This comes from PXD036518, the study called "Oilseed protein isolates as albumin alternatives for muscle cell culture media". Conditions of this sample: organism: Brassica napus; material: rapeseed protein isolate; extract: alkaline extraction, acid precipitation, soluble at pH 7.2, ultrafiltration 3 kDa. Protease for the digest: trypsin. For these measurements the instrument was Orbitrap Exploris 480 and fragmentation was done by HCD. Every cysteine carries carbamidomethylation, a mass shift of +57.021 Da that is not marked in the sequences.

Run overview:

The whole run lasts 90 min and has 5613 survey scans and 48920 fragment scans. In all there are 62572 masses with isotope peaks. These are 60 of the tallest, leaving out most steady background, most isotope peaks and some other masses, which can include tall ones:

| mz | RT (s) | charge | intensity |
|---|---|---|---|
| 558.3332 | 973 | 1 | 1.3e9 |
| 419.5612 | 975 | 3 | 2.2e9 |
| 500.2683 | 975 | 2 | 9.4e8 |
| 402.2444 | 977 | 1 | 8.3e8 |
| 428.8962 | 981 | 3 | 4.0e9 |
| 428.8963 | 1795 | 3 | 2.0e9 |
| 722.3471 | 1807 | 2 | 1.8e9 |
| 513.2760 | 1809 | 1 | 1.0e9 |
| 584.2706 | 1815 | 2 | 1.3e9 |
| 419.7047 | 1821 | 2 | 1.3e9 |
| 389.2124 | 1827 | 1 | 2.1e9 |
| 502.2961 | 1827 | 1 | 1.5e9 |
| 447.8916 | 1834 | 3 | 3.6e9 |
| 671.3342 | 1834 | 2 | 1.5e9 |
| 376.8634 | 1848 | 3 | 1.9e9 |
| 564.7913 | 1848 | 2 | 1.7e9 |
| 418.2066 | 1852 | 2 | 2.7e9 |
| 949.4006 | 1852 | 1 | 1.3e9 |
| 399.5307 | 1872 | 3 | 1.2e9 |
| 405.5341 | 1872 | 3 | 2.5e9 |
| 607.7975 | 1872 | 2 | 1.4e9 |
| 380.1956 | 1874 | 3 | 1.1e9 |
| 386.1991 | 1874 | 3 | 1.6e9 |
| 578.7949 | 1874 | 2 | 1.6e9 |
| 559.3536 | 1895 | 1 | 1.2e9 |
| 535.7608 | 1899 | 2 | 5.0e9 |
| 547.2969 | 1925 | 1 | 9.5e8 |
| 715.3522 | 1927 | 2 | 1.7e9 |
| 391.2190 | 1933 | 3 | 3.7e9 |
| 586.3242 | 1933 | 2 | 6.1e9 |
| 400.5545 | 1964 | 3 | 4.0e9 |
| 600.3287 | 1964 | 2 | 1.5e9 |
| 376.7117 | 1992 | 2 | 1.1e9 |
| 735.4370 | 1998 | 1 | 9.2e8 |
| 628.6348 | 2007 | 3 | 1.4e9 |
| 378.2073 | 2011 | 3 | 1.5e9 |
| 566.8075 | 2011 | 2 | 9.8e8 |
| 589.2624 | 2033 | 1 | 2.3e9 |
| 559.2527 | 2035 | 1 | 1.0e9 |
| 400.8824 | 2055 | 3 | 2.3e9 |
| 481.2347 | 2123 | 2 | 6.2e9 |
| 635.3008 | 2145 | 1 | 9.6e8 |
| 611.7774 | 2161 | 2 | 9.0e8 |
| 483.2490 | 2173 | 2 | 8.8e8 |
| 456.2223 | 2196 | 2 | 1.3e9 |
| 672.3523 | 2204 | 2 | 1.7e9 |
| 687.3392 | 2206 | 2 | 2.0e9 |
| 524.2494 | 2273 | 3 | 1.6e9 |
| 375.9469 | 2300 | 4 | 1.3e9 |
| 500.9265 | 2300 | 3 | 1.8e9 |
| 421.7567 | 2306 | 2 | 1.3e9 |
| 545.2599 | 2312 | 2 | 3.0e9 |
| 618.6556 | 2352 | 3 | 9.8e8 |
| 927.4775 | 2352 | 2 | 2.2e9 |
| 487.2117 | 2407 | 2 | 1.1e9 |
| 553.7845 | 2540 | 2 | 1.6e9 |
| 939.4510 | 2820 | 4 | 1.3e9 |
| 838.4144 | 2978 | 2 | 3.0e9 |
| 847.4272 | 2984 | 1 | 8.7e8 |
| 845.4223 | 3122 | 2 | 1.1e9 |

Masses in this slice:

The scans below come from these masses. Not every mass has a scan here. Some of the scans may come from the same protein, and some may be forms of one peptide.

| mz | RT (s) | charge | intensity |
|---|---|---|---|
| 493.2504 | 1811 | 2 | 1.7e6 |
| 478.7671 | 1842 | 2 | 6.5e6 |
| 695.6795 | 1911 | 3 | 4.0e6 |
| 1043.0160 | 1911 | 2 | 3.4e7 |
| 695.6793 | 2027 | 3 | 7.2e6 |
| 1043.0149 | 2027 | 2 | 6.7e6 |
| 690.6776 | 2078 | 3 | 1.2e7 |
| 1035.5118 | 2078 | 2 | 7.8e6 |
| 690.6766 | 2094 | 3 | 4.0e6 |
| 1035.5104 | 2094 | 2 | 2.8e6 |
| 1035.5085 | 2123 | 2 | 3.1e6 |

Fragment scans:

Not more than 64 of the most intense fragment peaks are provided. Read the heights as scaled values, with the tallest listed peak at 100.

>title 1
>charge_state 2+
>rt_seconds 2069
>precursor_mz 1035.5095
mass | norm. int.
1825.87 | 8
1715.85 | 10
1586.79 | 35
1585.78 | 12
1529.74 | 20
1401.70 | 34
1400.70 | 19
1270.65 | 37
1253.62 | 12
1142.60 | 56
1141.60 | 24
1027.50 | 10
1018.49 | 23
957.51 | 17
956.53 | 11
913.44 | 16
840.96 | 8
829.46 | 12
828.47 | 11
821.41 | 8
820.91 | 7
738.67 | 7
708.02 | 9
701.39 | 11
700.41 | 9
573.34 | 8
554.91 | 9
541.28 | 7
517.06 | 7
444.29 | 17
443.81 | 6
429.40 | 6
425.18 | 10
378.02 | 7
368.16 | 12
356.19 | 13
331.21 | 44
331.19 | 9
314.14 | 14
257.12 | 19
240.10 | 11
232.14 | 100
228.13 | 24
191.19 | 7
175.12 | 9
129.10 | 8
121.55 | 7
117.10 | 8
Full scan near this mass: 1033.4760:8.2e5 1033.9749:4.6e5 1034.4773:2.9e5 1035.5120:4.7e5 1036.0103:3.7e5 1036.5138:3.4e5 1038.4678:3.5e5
Fragment annotation:
mz,ion
175.12,y1
232.14,y2
331.21,y3
444.29,y4
573.34,y5
701.39,y6
829.46,y7
957.51,y8
1142.60,y10
1270.65,y11
1401.70,y12
1529.74,y13
1586.79,y14
228.13,b2
356.19,b3
541.28,b5
1253.62,y11-NH3
1825.87,y16-NH3
913.44,y16-NH3++
257.12,internal QQ
314.14,internal QQG
Sequences that fit: {"VQQQGQMQGQQQQQ[+0.9840]IVGR": "favoured", "VQQQGQMQGQQQ[+0.9840]QQIVGR": "outside chance", "VQQQGQMQGQQ[+0.9840]QQQIVGR": "outside chance", "VQQQGQMQGQ[+0.9840]QQQQIVGR": "outside chance"}
Too few site-determining ions to place the modification firmly.
From: BnaC01g19310D protein (BnaC01g19310D, A0A078GVU3)

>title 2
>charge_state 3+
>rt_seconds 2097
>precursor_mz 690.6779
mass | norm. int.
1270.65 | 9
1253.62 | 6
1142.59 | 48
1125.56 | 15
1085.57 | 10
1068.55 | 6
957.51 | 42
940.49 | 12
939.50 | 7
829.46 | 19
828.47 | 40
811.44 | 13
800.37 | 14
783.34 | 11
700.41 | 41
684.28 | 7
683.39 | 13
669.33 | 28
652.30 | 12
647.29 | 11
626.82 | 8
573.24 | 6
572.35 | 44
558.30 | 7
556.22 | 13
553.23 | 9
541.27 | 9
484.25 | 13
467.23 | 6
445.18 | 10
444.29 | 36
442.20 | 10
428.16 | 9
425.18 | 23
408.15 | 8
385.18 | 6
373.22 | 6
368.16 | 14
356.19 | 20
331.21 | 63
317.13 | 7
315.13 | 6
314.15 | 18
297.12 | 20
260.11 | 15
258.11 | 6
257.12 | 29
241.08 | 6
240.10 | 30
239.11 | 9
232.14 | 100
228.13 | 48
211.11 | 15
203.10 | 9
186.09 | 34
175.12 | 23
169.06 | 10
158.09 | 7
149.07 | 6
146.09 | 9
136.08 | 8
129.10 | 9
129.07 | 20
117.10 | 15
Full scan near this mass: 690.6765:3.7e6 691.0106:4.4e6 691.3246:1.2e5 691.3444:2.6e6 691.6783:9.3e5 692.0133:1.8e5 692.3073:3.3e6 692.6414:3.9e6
Fragment annotation:
mz,ion
175.12,y1
232.14,y2
331.21,y3
444.29,y4
572.35,y5
700.41,y6
828.47,y7
957.51,y8
1085.57,y9
1142.59,y10
1270.65,y11
228.13,b2
356.19,b3
484.25,b4
541.27,b5
669.33,b6
800.37,b7
158.09,y1-NH3
683.39,y6-NH3
811.44,y7-NH3
940.49,y8-NH3
1068.55,y9-NH3
1125.56,y10-NH3
1253.62,y11-NH3
211.11,b2-NH3
467.23,b4-NH3
652.30,b6-NH3
783.34,b7-NH3
186.09,internal QG
257.12,internal QQ
258.11,internal QQ[+0.9840]
260.11,internal QM
314.15,internal QQG
315.13,internal GQQ[+0.9840]
317.13,internal GQM
385.18,internal QQQ
442.20,internal QQQG
445.18,internal QGQM
Sequences that fit: {"VQQQGQMQGQQ[+0.9840]QQQIVGR": "probable", "VQQQGQMQGQQQ[+0.9840]QQIVGR": "outside chance"}
Too few site-determining ions to place the modification firmly.
From: BnaC01g19310D protein (BnaC01g19310D, A0A078GVU3)

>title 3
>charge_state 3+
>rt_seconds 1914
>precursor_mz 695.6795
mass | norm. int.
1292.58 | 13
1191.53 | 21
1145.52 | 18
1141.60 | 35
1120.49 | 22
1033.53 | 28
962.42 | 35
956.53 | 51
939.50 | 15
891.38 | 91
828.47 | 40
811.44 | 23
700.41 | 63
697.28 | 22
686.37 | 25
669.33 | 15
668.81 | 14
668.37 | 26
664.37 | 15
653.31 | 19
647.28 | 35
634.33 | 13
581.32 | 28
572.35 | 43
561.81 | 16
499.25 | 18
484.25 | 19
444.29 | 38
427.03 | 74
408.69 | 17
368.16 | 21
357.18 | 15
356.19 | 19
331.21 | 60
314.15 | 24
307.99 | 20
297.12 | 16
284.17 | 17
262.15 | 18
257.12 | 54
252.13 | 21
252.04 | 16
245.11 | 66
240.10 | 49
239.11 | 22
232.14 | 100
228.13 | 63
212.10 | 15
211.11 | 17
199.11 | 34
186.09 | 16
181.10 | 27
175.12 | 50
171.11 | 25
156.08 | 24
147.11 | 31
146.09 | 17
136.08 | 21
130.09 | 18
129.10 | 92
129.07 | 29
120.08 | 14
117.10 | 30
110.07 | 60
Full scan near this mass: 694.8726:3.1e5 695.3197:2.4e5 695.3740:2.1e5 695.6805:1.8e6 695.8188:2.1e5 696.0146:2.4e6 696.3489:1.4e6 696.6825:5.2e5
Compared with scan 2, this peptide measures about 15.00 Da heavier. Recurring here: that scan's b6, y1, y2, y3, y4, y5, y6 and y7.
Fragment annotation:
mz,ion
175.12,y1
232.14,y2
331.21,y3
444.29,y4
572.35,y5
700.41,y6
828.47,y7
956.53,y8
1141.60,y10
228.13,b2
356.19,b3
484.25,b4
669.33,b6
811.44,y7-NH3
939.50,y8-NH3
211.11,b2-NH3
314.15,internal QQG
Sequences that fit: {"VQQQGQM[+15.9949]QGQQQQQIVGR": "secure"}
From: BnaC01g19310D protein (BnaC01g19310D, A0A078GVU3)

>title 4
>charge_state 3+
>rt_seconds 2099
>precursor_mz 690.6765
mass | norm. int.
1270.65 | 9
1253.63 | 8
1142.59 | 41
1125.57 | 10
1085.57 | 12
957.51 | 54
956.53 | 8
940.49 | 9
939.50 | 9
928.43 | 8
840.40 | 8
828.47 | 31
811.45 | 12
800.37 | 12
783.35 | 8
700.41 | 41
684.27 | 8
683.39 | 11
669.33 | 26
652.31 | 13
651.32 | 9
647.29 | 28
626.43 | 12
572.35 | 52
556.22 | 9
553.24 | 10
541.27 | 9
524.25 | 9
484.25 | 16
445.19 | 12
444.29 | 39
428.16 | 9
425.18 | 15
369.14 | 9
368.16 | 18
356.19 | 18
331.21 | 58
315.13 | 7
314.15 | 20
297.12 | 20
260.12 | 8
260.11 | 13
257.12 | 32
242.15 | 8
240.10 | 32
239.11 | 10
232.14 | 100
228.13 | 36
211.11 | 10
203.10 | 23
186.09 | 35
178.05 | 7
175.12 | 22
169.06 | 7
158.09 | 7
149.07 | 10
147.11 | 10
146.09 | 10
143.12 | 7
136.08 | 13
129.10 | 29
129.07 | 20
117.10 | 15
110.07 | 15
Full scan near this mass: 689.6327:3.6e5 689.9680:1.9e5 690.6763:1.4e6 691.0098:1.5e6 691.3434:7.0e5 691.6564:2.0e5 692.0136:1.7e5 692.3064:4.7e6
The same precursor as scan 2 and at about the same time. Recurring here: scan 2's y4, y5, y6, y7, y8, y9, y10 and y11.
Fragment annotation:
mz,ion
175.12,y1
232.14,y2
331.21,y3
444.29,y4
572.35,y5
700.41,y6
828.47,y7
957.51,y8
1085.57,y9
1142.59,y10
1270.65,y11
228.13,b2
356.19,b3
484.25,b4
541.27,b5
669.33,b6
800.37,b7
928.43,b8
158.09,y1-NH3
683.39,y6-NH3
811.45,y7-NH3
940.49,y8-NH3
1125.57,y10-NH3
1253.63,y11-NH3
211.11,b2-NH3
524.25,b5-NH3
651.32,b6-H2O
652.31,b6-NH3
783.35,b7-NH3
186.09,internal QG
242.15,internal QI
257.12,internal QQ
260.11,internal QM
314.15,internal QQG
315.13,internal GQQ[+0.9840]
445.19,internal QGQM
Sequences that fit: {"VQQQGQMQGQQ[+0.9840]QQQIVGR": "probable", "VQQQGQMQGQ[+0.9840]QQQQIVGR": "outside chance"}
Too few site-determining ions to place the modification firmly.
From: BnaC01g19310D protein (BnaC01g19310D, A0A078GVU3)

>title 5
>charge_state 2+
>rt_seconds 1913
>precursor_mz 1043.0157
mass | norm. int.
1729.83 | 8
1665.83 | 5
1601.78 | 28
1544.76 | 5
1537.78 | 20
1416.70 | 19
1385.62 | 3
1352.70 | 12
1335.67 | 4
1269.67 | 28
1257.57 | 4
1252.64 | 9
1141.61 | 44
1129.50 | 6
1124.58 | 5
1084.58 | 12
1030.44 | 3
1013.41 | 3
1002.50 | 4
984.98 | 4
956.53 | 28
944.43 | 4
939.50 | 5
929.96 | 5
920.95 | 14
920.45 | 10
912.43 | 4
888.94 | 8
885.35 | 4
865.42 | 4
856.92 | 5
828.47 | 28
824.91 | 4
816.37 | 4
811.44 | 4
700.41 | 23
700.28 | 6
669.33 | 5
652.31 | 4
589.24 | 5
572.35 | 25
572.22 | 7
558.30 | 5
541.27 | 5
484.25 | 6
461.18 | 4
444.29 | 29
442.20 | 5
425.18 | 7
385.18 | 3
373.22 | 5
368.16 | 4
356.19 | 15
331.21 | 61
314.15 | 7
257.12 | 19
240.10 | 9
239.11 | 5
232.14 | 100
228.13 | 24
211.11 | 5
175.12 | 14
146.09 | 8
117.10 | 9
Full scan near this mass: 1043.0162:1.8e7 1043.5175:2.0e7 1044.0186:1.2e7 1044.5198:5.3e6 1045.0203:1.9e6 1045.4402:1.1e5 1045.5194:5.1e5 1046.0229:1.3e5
The same neutral mass as scan 3, at another charge and at about the same time. Recurring here: that scan's y2, y3, y4, y5, y6, y7, y8 and y10.
Fragment annotation:
mz,ion
175.12,y1
232.14,y2
331.21,y3
444.29,y4
572.35,y5
700.41,y6
828.47,y7
956.53,y8
1084.58,y9
1141.61,y10
1269.67,y11
1416.70,y12
1544.76,y13
1601.78,y14
1729.83,y15
865.42,y15++
228.13,b2
356.19,b3
484.25,b4
541.27,b5
669.33,b6
816.37,b7
944.43,b8
1129.50,b10
1257.57,b11
1385.62,b12
811.44,y7-NH3
939.50,y8-NH3
1124.58,y10-NH3
1252.64,y11-NH3
1352.70,y12-CH4SO
1537.78,y14-CH4SO
1665.83,y15-CH4SO
856.92,y15-NH3++
920.95,y16-NH3++
211.11,b2-NH3
652.31,b6-NH3
257.12,internal QQ
314.15,internal QQG
385.18,internal QQQ
442.20,internal QQQG
461.18,internal QGQM[+15.9949]
Sequences that fit: {"VQQQGQM[+15.9949]QGQQQQQIVGR": "secure"}
From: BnaC01g19310D protein (BnaC01g19310D, A0A078GVU3)

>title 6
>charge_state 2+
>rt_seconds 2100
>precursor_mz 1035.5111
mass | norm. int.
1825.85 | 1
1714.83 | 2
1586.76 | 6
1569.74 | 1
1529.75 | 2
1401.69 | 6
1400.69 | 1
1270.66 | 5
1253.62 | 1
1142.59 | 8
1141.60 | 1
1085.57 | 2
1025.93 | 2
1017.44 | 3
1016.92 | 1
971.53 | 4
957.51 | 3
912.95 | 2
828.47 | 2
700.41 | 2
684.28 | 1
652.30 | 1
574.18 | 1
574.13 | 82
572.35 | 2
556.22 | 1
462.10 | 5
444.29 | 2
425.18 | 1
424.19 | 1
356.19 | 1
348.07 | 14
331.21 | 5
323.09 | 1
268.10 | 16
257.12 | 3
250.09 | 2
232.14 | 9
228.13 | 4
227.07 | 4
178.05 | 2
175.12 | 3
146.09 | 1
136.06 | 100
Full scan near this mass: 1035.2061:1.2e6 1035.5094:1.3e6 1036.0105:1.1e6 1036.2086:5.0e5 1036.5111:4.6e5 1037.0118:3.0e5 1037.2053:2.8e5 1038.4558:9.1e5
The same neutral mass as scan 4, in a different charge state and at about the same time. The peaks in common include scan 4's y4, y5, y6, y7, y8, y9, y10 and y11.
Fragment annotation:
mz,ion
175.12,y1
232.14,y2
331.21,y3
444.29,y4
572.35,y5
700.41,y6
828.47,y7
957.51,y8
1085.57,y9
1142.59,y10
1270.66,y11
1401.69,y12
1529.75,y13
1586.76,y14
1714.83,y15
228.13,b2
356.19,b3
1253.62,y11-NH3
1569.74,y14-NH3
1825.85,y16-NH3
652.30,b6-NH3
Sequences that fit: {"VQQQGQMQGQQ[+0.9840]QQQIVGR": "probable"}
From: BnaC01g19310D protein (BnaC01g19310D, A0A078GVU3)

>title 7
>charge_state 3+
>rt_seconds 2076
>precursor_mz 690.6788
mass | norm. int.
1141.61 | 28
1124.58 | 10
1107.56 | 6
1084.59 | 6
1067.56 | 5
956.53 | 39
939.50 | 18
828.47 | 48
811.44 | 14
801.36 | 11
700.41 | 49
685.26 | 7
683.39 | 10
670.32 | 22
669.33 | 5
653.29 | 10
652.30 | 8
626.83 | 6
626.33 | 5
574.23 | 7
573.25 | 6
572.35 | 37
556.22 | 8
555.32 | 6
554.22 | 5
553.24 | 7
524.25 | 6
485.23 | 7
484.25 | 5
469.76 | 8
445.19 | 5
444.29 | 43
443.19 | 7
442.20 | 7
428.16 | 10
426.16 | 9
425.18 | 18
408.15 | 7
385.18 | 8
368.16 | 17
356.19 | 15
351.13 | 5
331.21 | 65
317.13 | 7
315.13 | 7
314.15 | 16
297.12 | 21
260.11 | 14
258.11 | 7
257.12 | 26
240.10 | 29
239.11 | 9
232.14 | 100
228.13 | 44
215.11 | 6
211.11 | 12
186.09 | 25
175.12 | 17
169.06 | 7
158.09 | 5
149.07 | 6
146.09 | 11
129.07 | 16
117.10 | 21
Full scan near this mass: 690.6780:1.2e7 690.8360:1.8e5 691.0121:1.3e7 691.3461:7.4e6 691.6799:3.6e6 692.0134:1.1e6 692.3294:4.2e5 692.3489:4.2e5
Fragment annotation:
mz,ion
175.12,y1
232.14,y2
331.21,y3
444.29,y4
572.35,y5
700.41,y6
828.47,y7
956.53,y8
1084.59,y9
1141.61,y10
228.13,b2
356.19,b3
485.23,b4
670.32,b6
801.36,b7
158.09,y1-NH3
215.11,y2-NH3
555.32,y5-NH3
683.39,y6-NH3
811.44,y7-NH3
939.50,y8-NH3
1067.56,y9-NH3
1124.58,y10-NH3
626.83,y11-NH3++
211.11,b2-NH3
524.25,b5-H2O
652.30,b6-H2O
653.29,b6-NH3
186.09,internal GQ
257.12,internal QQ
258.11,internal QQ[+0.9840]
260.11,internal QM
314.15,internal QGQ
315.13,internal QQ[+0.9840]G
317.13,internal GQM
385.18,internal QQQ
442.20,internal QGQQ
443.19,internal QQQ[+0.9840]G
445.19,internal GQMQ
Sequences that fit: {"VQQQ[+0.9840]GQMQGQQQQQIVGR": "uncertain", "VQQQGQ[+0.9840]MQGQQQQQIVGR": "uncertain"}
Too few site-determining ions to place the modification firmly.
From: BnaC01g19310D protein (BnaC01g19310D, A0A078GVU3)

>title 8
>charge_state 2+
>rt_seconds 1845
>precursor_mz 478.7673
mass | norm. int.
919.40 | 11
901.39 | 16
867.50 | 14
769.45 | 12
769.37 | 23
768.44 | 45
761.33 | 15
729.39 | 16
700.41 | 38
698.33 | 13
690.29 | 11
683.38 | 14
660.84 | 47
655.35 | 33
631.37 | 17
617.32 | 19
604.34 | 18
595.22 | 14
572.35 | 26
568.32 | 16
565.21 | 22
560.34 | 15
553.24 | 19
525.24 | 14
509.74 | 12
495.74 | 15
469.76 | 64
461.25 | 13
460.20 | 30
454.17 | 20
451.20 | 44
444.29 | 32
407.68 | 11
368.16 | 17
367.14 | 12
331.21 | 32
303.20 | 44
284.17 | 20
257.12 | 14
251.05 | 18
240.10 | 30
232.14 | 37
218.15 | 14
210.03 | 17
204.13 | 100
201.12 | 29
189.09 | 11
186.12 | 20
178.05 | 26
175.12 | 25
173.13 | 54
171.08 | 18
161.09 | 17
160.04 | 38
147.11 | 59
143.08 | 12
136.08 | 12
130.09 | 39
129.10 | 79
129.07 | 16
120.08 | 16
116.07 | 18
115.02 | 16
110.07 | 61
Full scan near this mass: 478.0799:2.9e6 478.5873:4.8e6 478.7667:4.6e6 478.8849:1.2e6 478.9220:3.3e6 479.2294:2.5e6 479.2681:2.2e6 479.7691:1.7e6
Compared with scan 6, this peptide measures about 1113.49 Da lighter. The peaks in common include that scan's y1, y2, y3, y4, y5 and y6.
Fragment annotation:
mz,ion
175.12,y1
232.14,y2
331.21,y3
444.29,y4
572.35,y5
700.41,y6
257.12,b2
683.38,y6-NH3
240.10,b2-NH3
368.16,b3-NH3
469.76,precursor-H2O++
Sequences that fit: {"QQQQIVGR": "secure"}
From: BnaC01g19310D protein (BnaC01g19310D, A0A078GVU3)

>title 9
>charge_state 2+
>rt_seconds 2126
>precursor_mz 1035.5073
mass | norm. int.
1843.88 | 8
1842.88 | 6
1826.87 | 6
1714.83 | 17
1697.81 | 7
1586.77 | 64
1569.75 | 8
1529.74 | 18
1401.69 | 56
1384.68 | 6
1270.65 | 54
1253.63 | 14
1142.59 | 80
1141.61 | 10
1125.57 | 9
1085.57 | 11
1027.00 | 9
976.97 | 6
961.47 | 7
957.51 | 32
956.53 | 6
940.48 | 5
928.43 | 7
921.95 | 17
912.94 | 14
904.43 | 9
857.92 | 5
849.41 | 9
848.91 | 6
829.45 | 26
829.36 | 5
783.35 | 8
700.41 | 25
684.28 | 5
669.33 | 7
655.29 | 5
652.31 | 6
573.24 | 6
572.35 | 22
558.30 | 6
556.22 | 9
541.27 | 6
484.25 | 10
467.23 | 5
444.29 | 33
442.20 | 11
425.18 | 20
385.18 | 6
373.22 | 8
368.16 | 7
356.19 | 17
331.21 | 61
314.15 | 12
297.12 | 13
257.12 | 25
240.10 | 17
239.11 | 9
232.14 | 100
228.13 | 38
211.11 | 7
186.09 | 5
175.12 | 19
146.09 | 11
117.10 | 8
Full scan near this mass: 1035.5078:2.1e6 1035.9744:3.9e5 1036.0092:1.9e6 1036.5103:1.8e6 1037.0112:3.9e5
The same precursor as scan 6 and at about the same time. A modification may sit on another residue here, which would move the fragments between the two sites. Shared peaks include that scan's y8, y9, y10, y11, y12, y13, y14 and y15.
Fragment annotation:
mz,ion
175.12,y1
232.14,y2
331.21,y3
444.29,y4
572.35,y5
700.41,y6
829.45,y7
957.51,y8
1085.57,y9
1142.59,y10
1270.65,y11
1401.69,y12
1529.74,y13
1586.77,y14
1714.83,y15
857.92,y15++
1842.88,y16
921.95,y16++
228.13,b2
356.19,b3
484.25,b4
541.27,b5
669.33,b6
928.43,b8
940.48,y8-NH3
1125.57,y10-NH3
1253.63,y11-NH3
1569.75,y14-NH3
1697.81,y15-NH3
849.41,y15-NH3++
211.11,b2-NH3
467.23,b4-NH3
652.31,b6-NH3
783.35,b7-NH3
1027.00,precursor-NH3++
186.09,internal QG
257.12,internal QQ
314.15,internal QQG
385.18,internal QQQ
442.20,internal QQQG
1843.88,y16 iso1
Sequences that fit: {"VQQQGQMQGQQQ[+0.9840]QQIVGR": "probable"}
From: BnaC01g19310D protein (BnaC01g19310D, A0A078GVU3)

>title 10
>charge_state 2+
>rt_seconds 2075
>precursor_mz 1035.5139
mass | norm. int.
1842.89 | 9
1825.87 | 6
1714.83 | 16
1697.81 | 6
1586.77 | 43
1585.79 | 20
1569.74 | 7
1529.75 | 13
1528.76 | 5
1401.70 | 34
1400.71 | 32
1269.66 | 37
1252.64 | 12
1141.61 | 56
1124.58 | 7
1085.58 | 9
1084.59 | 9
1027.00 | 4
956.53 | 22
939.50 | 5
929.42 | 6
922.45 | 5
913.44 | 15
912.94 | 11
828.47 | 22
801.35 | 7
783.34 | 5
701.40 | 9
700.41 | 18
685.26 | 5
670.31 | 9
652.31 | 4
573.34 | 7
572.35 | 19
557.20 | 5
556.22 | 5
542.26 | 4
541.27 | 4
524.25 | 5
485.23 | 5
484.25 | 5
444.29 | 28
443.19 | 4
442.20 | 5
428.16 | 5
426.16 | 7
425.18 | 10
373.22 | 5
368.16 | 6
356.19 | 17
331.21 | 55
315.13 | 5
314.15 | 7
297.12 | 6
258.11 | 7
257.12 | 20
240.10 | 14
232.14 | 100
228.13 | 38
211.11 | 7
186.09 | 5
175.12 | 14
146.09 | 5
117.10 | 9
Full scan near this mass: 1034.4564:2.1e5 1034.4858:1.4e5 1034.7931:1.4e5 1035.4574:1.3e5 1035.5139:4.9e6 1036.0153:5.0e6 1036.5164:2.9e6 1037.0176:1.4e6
The same neutral mass as scan 2, in a different charge state and at about the same time. A modification may sit on another residue here, which would move the fragments between the two sites. The peaks in common include scan 2's b5, y1, y2, y3, y4, y5, y6 and y7.
Fragment annotation:
mz,ion
175.12,y1
232.14,y2
331.21,y3
444.29,y4
572.35,y5
700.41,y6
828.47,y7
956.53,y8
1084.59,y9
1141.61,y10
1269.66,y11
1400.71,y12
1529.75,y13
1586.77,y14
1714.83,y15
1842.89,y16
228.13,b2
356.19,b3
484.25,b4
541.27,b5
670.31,b6
801.35,b7
929.42,b8
939.50,y8-NH3
1124.58,y10-NH3
1252.64,y11-NH3
1569.74,y14-NH3
1697.81,y15-NH3
1825.87,y16-NH3
913.44,y16-NH3++
211.11,b2-NH3
524.25,b5-NH3
652.31,b6-H2O
783.34,b7-H2O
1027.00,precursor-NH3++
186.09,internal QG
257.12,internal QQ
314.15,internal QQG
315.13,internal QGQ[+0.9840]
442.20,internal QQQG
443.19,internal QQGQ[+0.9840]
1401.70,y12 iso1
Sequences that fit: {"VQQQGQ[+0.9840]MQGQQQQQIVGR": "probable"}
From: BnaC01g19310D protein (BnaC01g19310D, A0A078GVU3)

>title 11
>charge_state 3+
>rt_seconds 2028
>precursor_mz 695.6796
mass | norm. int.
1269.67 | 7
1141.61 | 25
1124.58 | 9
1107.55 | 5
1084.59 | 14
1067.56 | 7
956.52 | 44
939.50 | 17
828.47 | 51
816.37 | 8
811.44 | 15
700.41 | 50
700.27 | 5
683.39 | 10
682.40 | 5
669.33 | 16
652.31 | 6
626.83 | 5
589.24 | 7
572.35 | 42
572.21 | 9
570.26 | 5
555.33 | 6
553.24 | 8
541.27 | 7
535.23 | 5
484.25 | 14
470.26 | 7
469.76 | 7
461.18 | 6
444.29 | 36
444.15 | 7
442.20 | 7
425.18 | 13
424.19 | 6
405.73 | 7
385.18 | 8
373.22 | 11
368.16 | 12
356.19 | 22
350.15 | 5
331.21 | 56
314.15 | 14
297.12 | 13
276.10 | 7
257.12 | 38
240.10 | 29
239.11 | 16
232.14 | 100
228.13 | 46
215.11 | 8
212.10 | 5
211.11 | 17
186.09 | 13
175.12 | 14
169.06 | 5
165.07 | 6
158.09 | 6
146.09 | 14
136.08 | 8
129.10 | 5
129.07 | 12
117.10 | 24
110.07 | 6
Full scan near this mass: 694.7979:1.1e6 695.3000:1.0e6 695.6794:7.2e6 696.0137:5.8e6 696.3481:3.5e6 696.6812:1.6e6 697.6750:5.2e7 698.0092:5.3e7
Same neutral mass as scan 5, in a different charge state, but 2 min later. Recurring here: that scan's y4, y5, y6, y7, y8, y9, y10 and y11.
Fragment annotation:
mz,ion
175.12,y1
232.14,y2
331.21,y3
444.29,y4
572.35,y5
700.41,y6
828.47,y7
956.52,y8
1084.59,y9
1141.61,y10
1269.67,y11
228.13,b2
356.19,b3
484.25,b4
541.27,b5
669.33,b6
816.37,b7
158.09,y1-NH3
215.11,y2-NH3
555.33,y5-NH3
683.39,y6-NH3
811.44,y7-NH3
939.50,y8-NH3
1067.56,y9-NH3
1124.58,y10-NH3
211.11,b2-NH3
652.31,b6-NH3
186.09,internal QG
257.12,internal QQ
276.10,internal QM[+15.9949]
314.15,internal QQG
385.18,internal QQQ
442.20,internal QQQG
461.18,internal QGQM[+15.9949]
Sequences that fit: {"VQQQGQM[+15.9949]QGQQQQQIVGR": "secure"}
From: BnaC01g19310D protein (BnaC01g19310D, A0A078GVU3)

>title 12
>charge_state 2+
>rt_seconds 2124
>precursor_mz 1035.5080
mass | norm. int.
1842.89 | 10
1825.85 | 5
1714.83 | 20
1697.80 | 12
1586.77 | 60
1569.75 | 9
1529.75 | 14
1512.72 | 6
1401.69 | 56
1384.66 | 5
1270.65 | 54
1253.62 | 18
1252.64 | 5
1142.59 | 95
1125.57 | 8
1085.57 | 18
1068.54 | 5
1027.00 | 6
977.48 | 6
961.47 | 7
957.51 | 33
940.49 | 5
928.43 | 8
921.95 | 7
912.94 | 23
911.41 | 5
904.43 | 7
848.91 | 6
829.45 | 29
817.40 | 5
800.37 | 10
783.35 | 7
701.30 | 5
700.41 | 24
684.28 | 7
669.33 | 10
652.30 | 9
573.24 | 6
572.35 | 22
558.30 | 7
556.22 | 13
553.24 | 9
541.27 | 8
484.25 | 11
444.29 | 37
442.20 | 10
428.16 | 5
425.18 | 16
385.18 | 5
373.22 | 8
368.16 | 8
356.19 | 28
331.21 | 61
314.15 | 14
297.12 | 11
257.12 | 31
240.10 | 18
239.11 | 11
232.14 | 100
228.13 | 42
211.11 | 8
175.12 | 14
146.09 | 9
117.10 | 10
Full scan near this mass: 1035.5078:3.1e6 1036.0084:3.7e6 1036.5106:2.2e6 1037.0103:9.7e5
Same precursor as scan 9 and at about the same time. Recurring here: scan 9's y10, y11, y12, y13, y14, y15, y16 and y16++.
Fragment annotation:
mz,ion
175.12,y1
232.14,y2
331.21,y3
444.29,y4
572.35,y5
700.41,y6
829.45,y7
957.51,y8
1085.57,y9
1142.59,y10
1270.65,y11
1401.69,y12
1529.75,y13
1586.77,y14
1714.83,y15
1842.89,y16
921.95,y16++
228.13,b2
356.19,b3
484.25,b4
541.27,b5
669.33,b6
800.37,b7
928.43,b8
940.49,y8-NH3
1068.54,y9-NH3
1125.57,y10-NH3
1253.62,y11-NH3
1384.66,y12-NH3
1512.72,y13-NH3
1569.75,y14-NH3
1697.80,y15-NH3
1825.85,y16-NH3
211.11,b2-NH3
652.30,b6-NH3
783.35,b7-NH3
911.41,b8-NH3
1027.00,precursor-NH3++
257.12,internal QQ
314.15,internal QQG
385.18,internal QQQ
442.20,internal QQQG
Sequences that fit: {"VQQQGQMQGQQQ[+0.9840]QQIVGR": "secure"}
From: BnaC01g19310D protein (BnaC01g19310D, A0A078GVU3)

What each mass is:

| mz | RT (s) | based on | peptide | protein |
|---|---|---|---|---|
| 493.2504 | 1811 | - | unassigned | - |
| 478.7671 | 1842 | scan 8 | QQQQIVGR | BnaC01g19310D protein (A0A078GVU3) |
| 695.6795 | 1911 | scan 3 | VQQQGQM[+15.9949]QGQQQQQIVGR | BnaC01g19310D protein (A0A078GVU3) |
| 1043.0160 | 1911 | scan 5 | VQQQGQM[+15.9949]QGQQQQQIVGR | BnaC01g19310D protein (A0A078GVU3) |
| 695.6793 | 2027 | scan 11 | VQQQGQM[+15.9949]QGQQQQQIVGR | BnaC01g19310D protein (A0A078GVU3) |
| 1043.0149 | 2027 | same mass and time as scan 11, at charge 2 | VQQQGQM[+15.9949]QGQQQQQIVGR | BnaC01g19310D protein (A0A078GVU3) |
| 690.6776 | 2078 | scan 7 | VQQQ[+0.9840]GQMQGQQQQQIVGR (site uncertain) | BnaC01g19310D protein (A0A078GVU3) |
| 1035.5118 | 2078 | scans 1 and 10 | VQQQGQ[+0.9840]MQGQQQQQIVGR | BnaC01g19310D protein (A0A078GVU3) |
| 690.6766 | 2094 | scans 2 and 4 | VQQQGQMQGQQ[+0.9840]QQQIVGR (site uncertain) | BnaC01g19310D protein (A0A078GVU3) |
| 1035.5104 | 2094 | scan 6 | VQQQGQMQGQQ[+0.9840]QQQIVGR | BnaC01g19310D protein (A0A078GVU3) |
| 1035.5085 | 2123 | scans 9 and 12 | VQQQGQMQGQQQ[+0.9840]QQIVGR | BnaC01g19310D protein (A0A078GVU3) |

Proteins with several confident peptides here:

- Scans 1, 2, 3, 4, 5, 6, 7, 8, 9, 10, 11 and 12: 2 peptides of BnaC01g19310D protein (BnaC01g19310D, A0A078GVU3). These scans cover residues 132-149 of its 180 residues.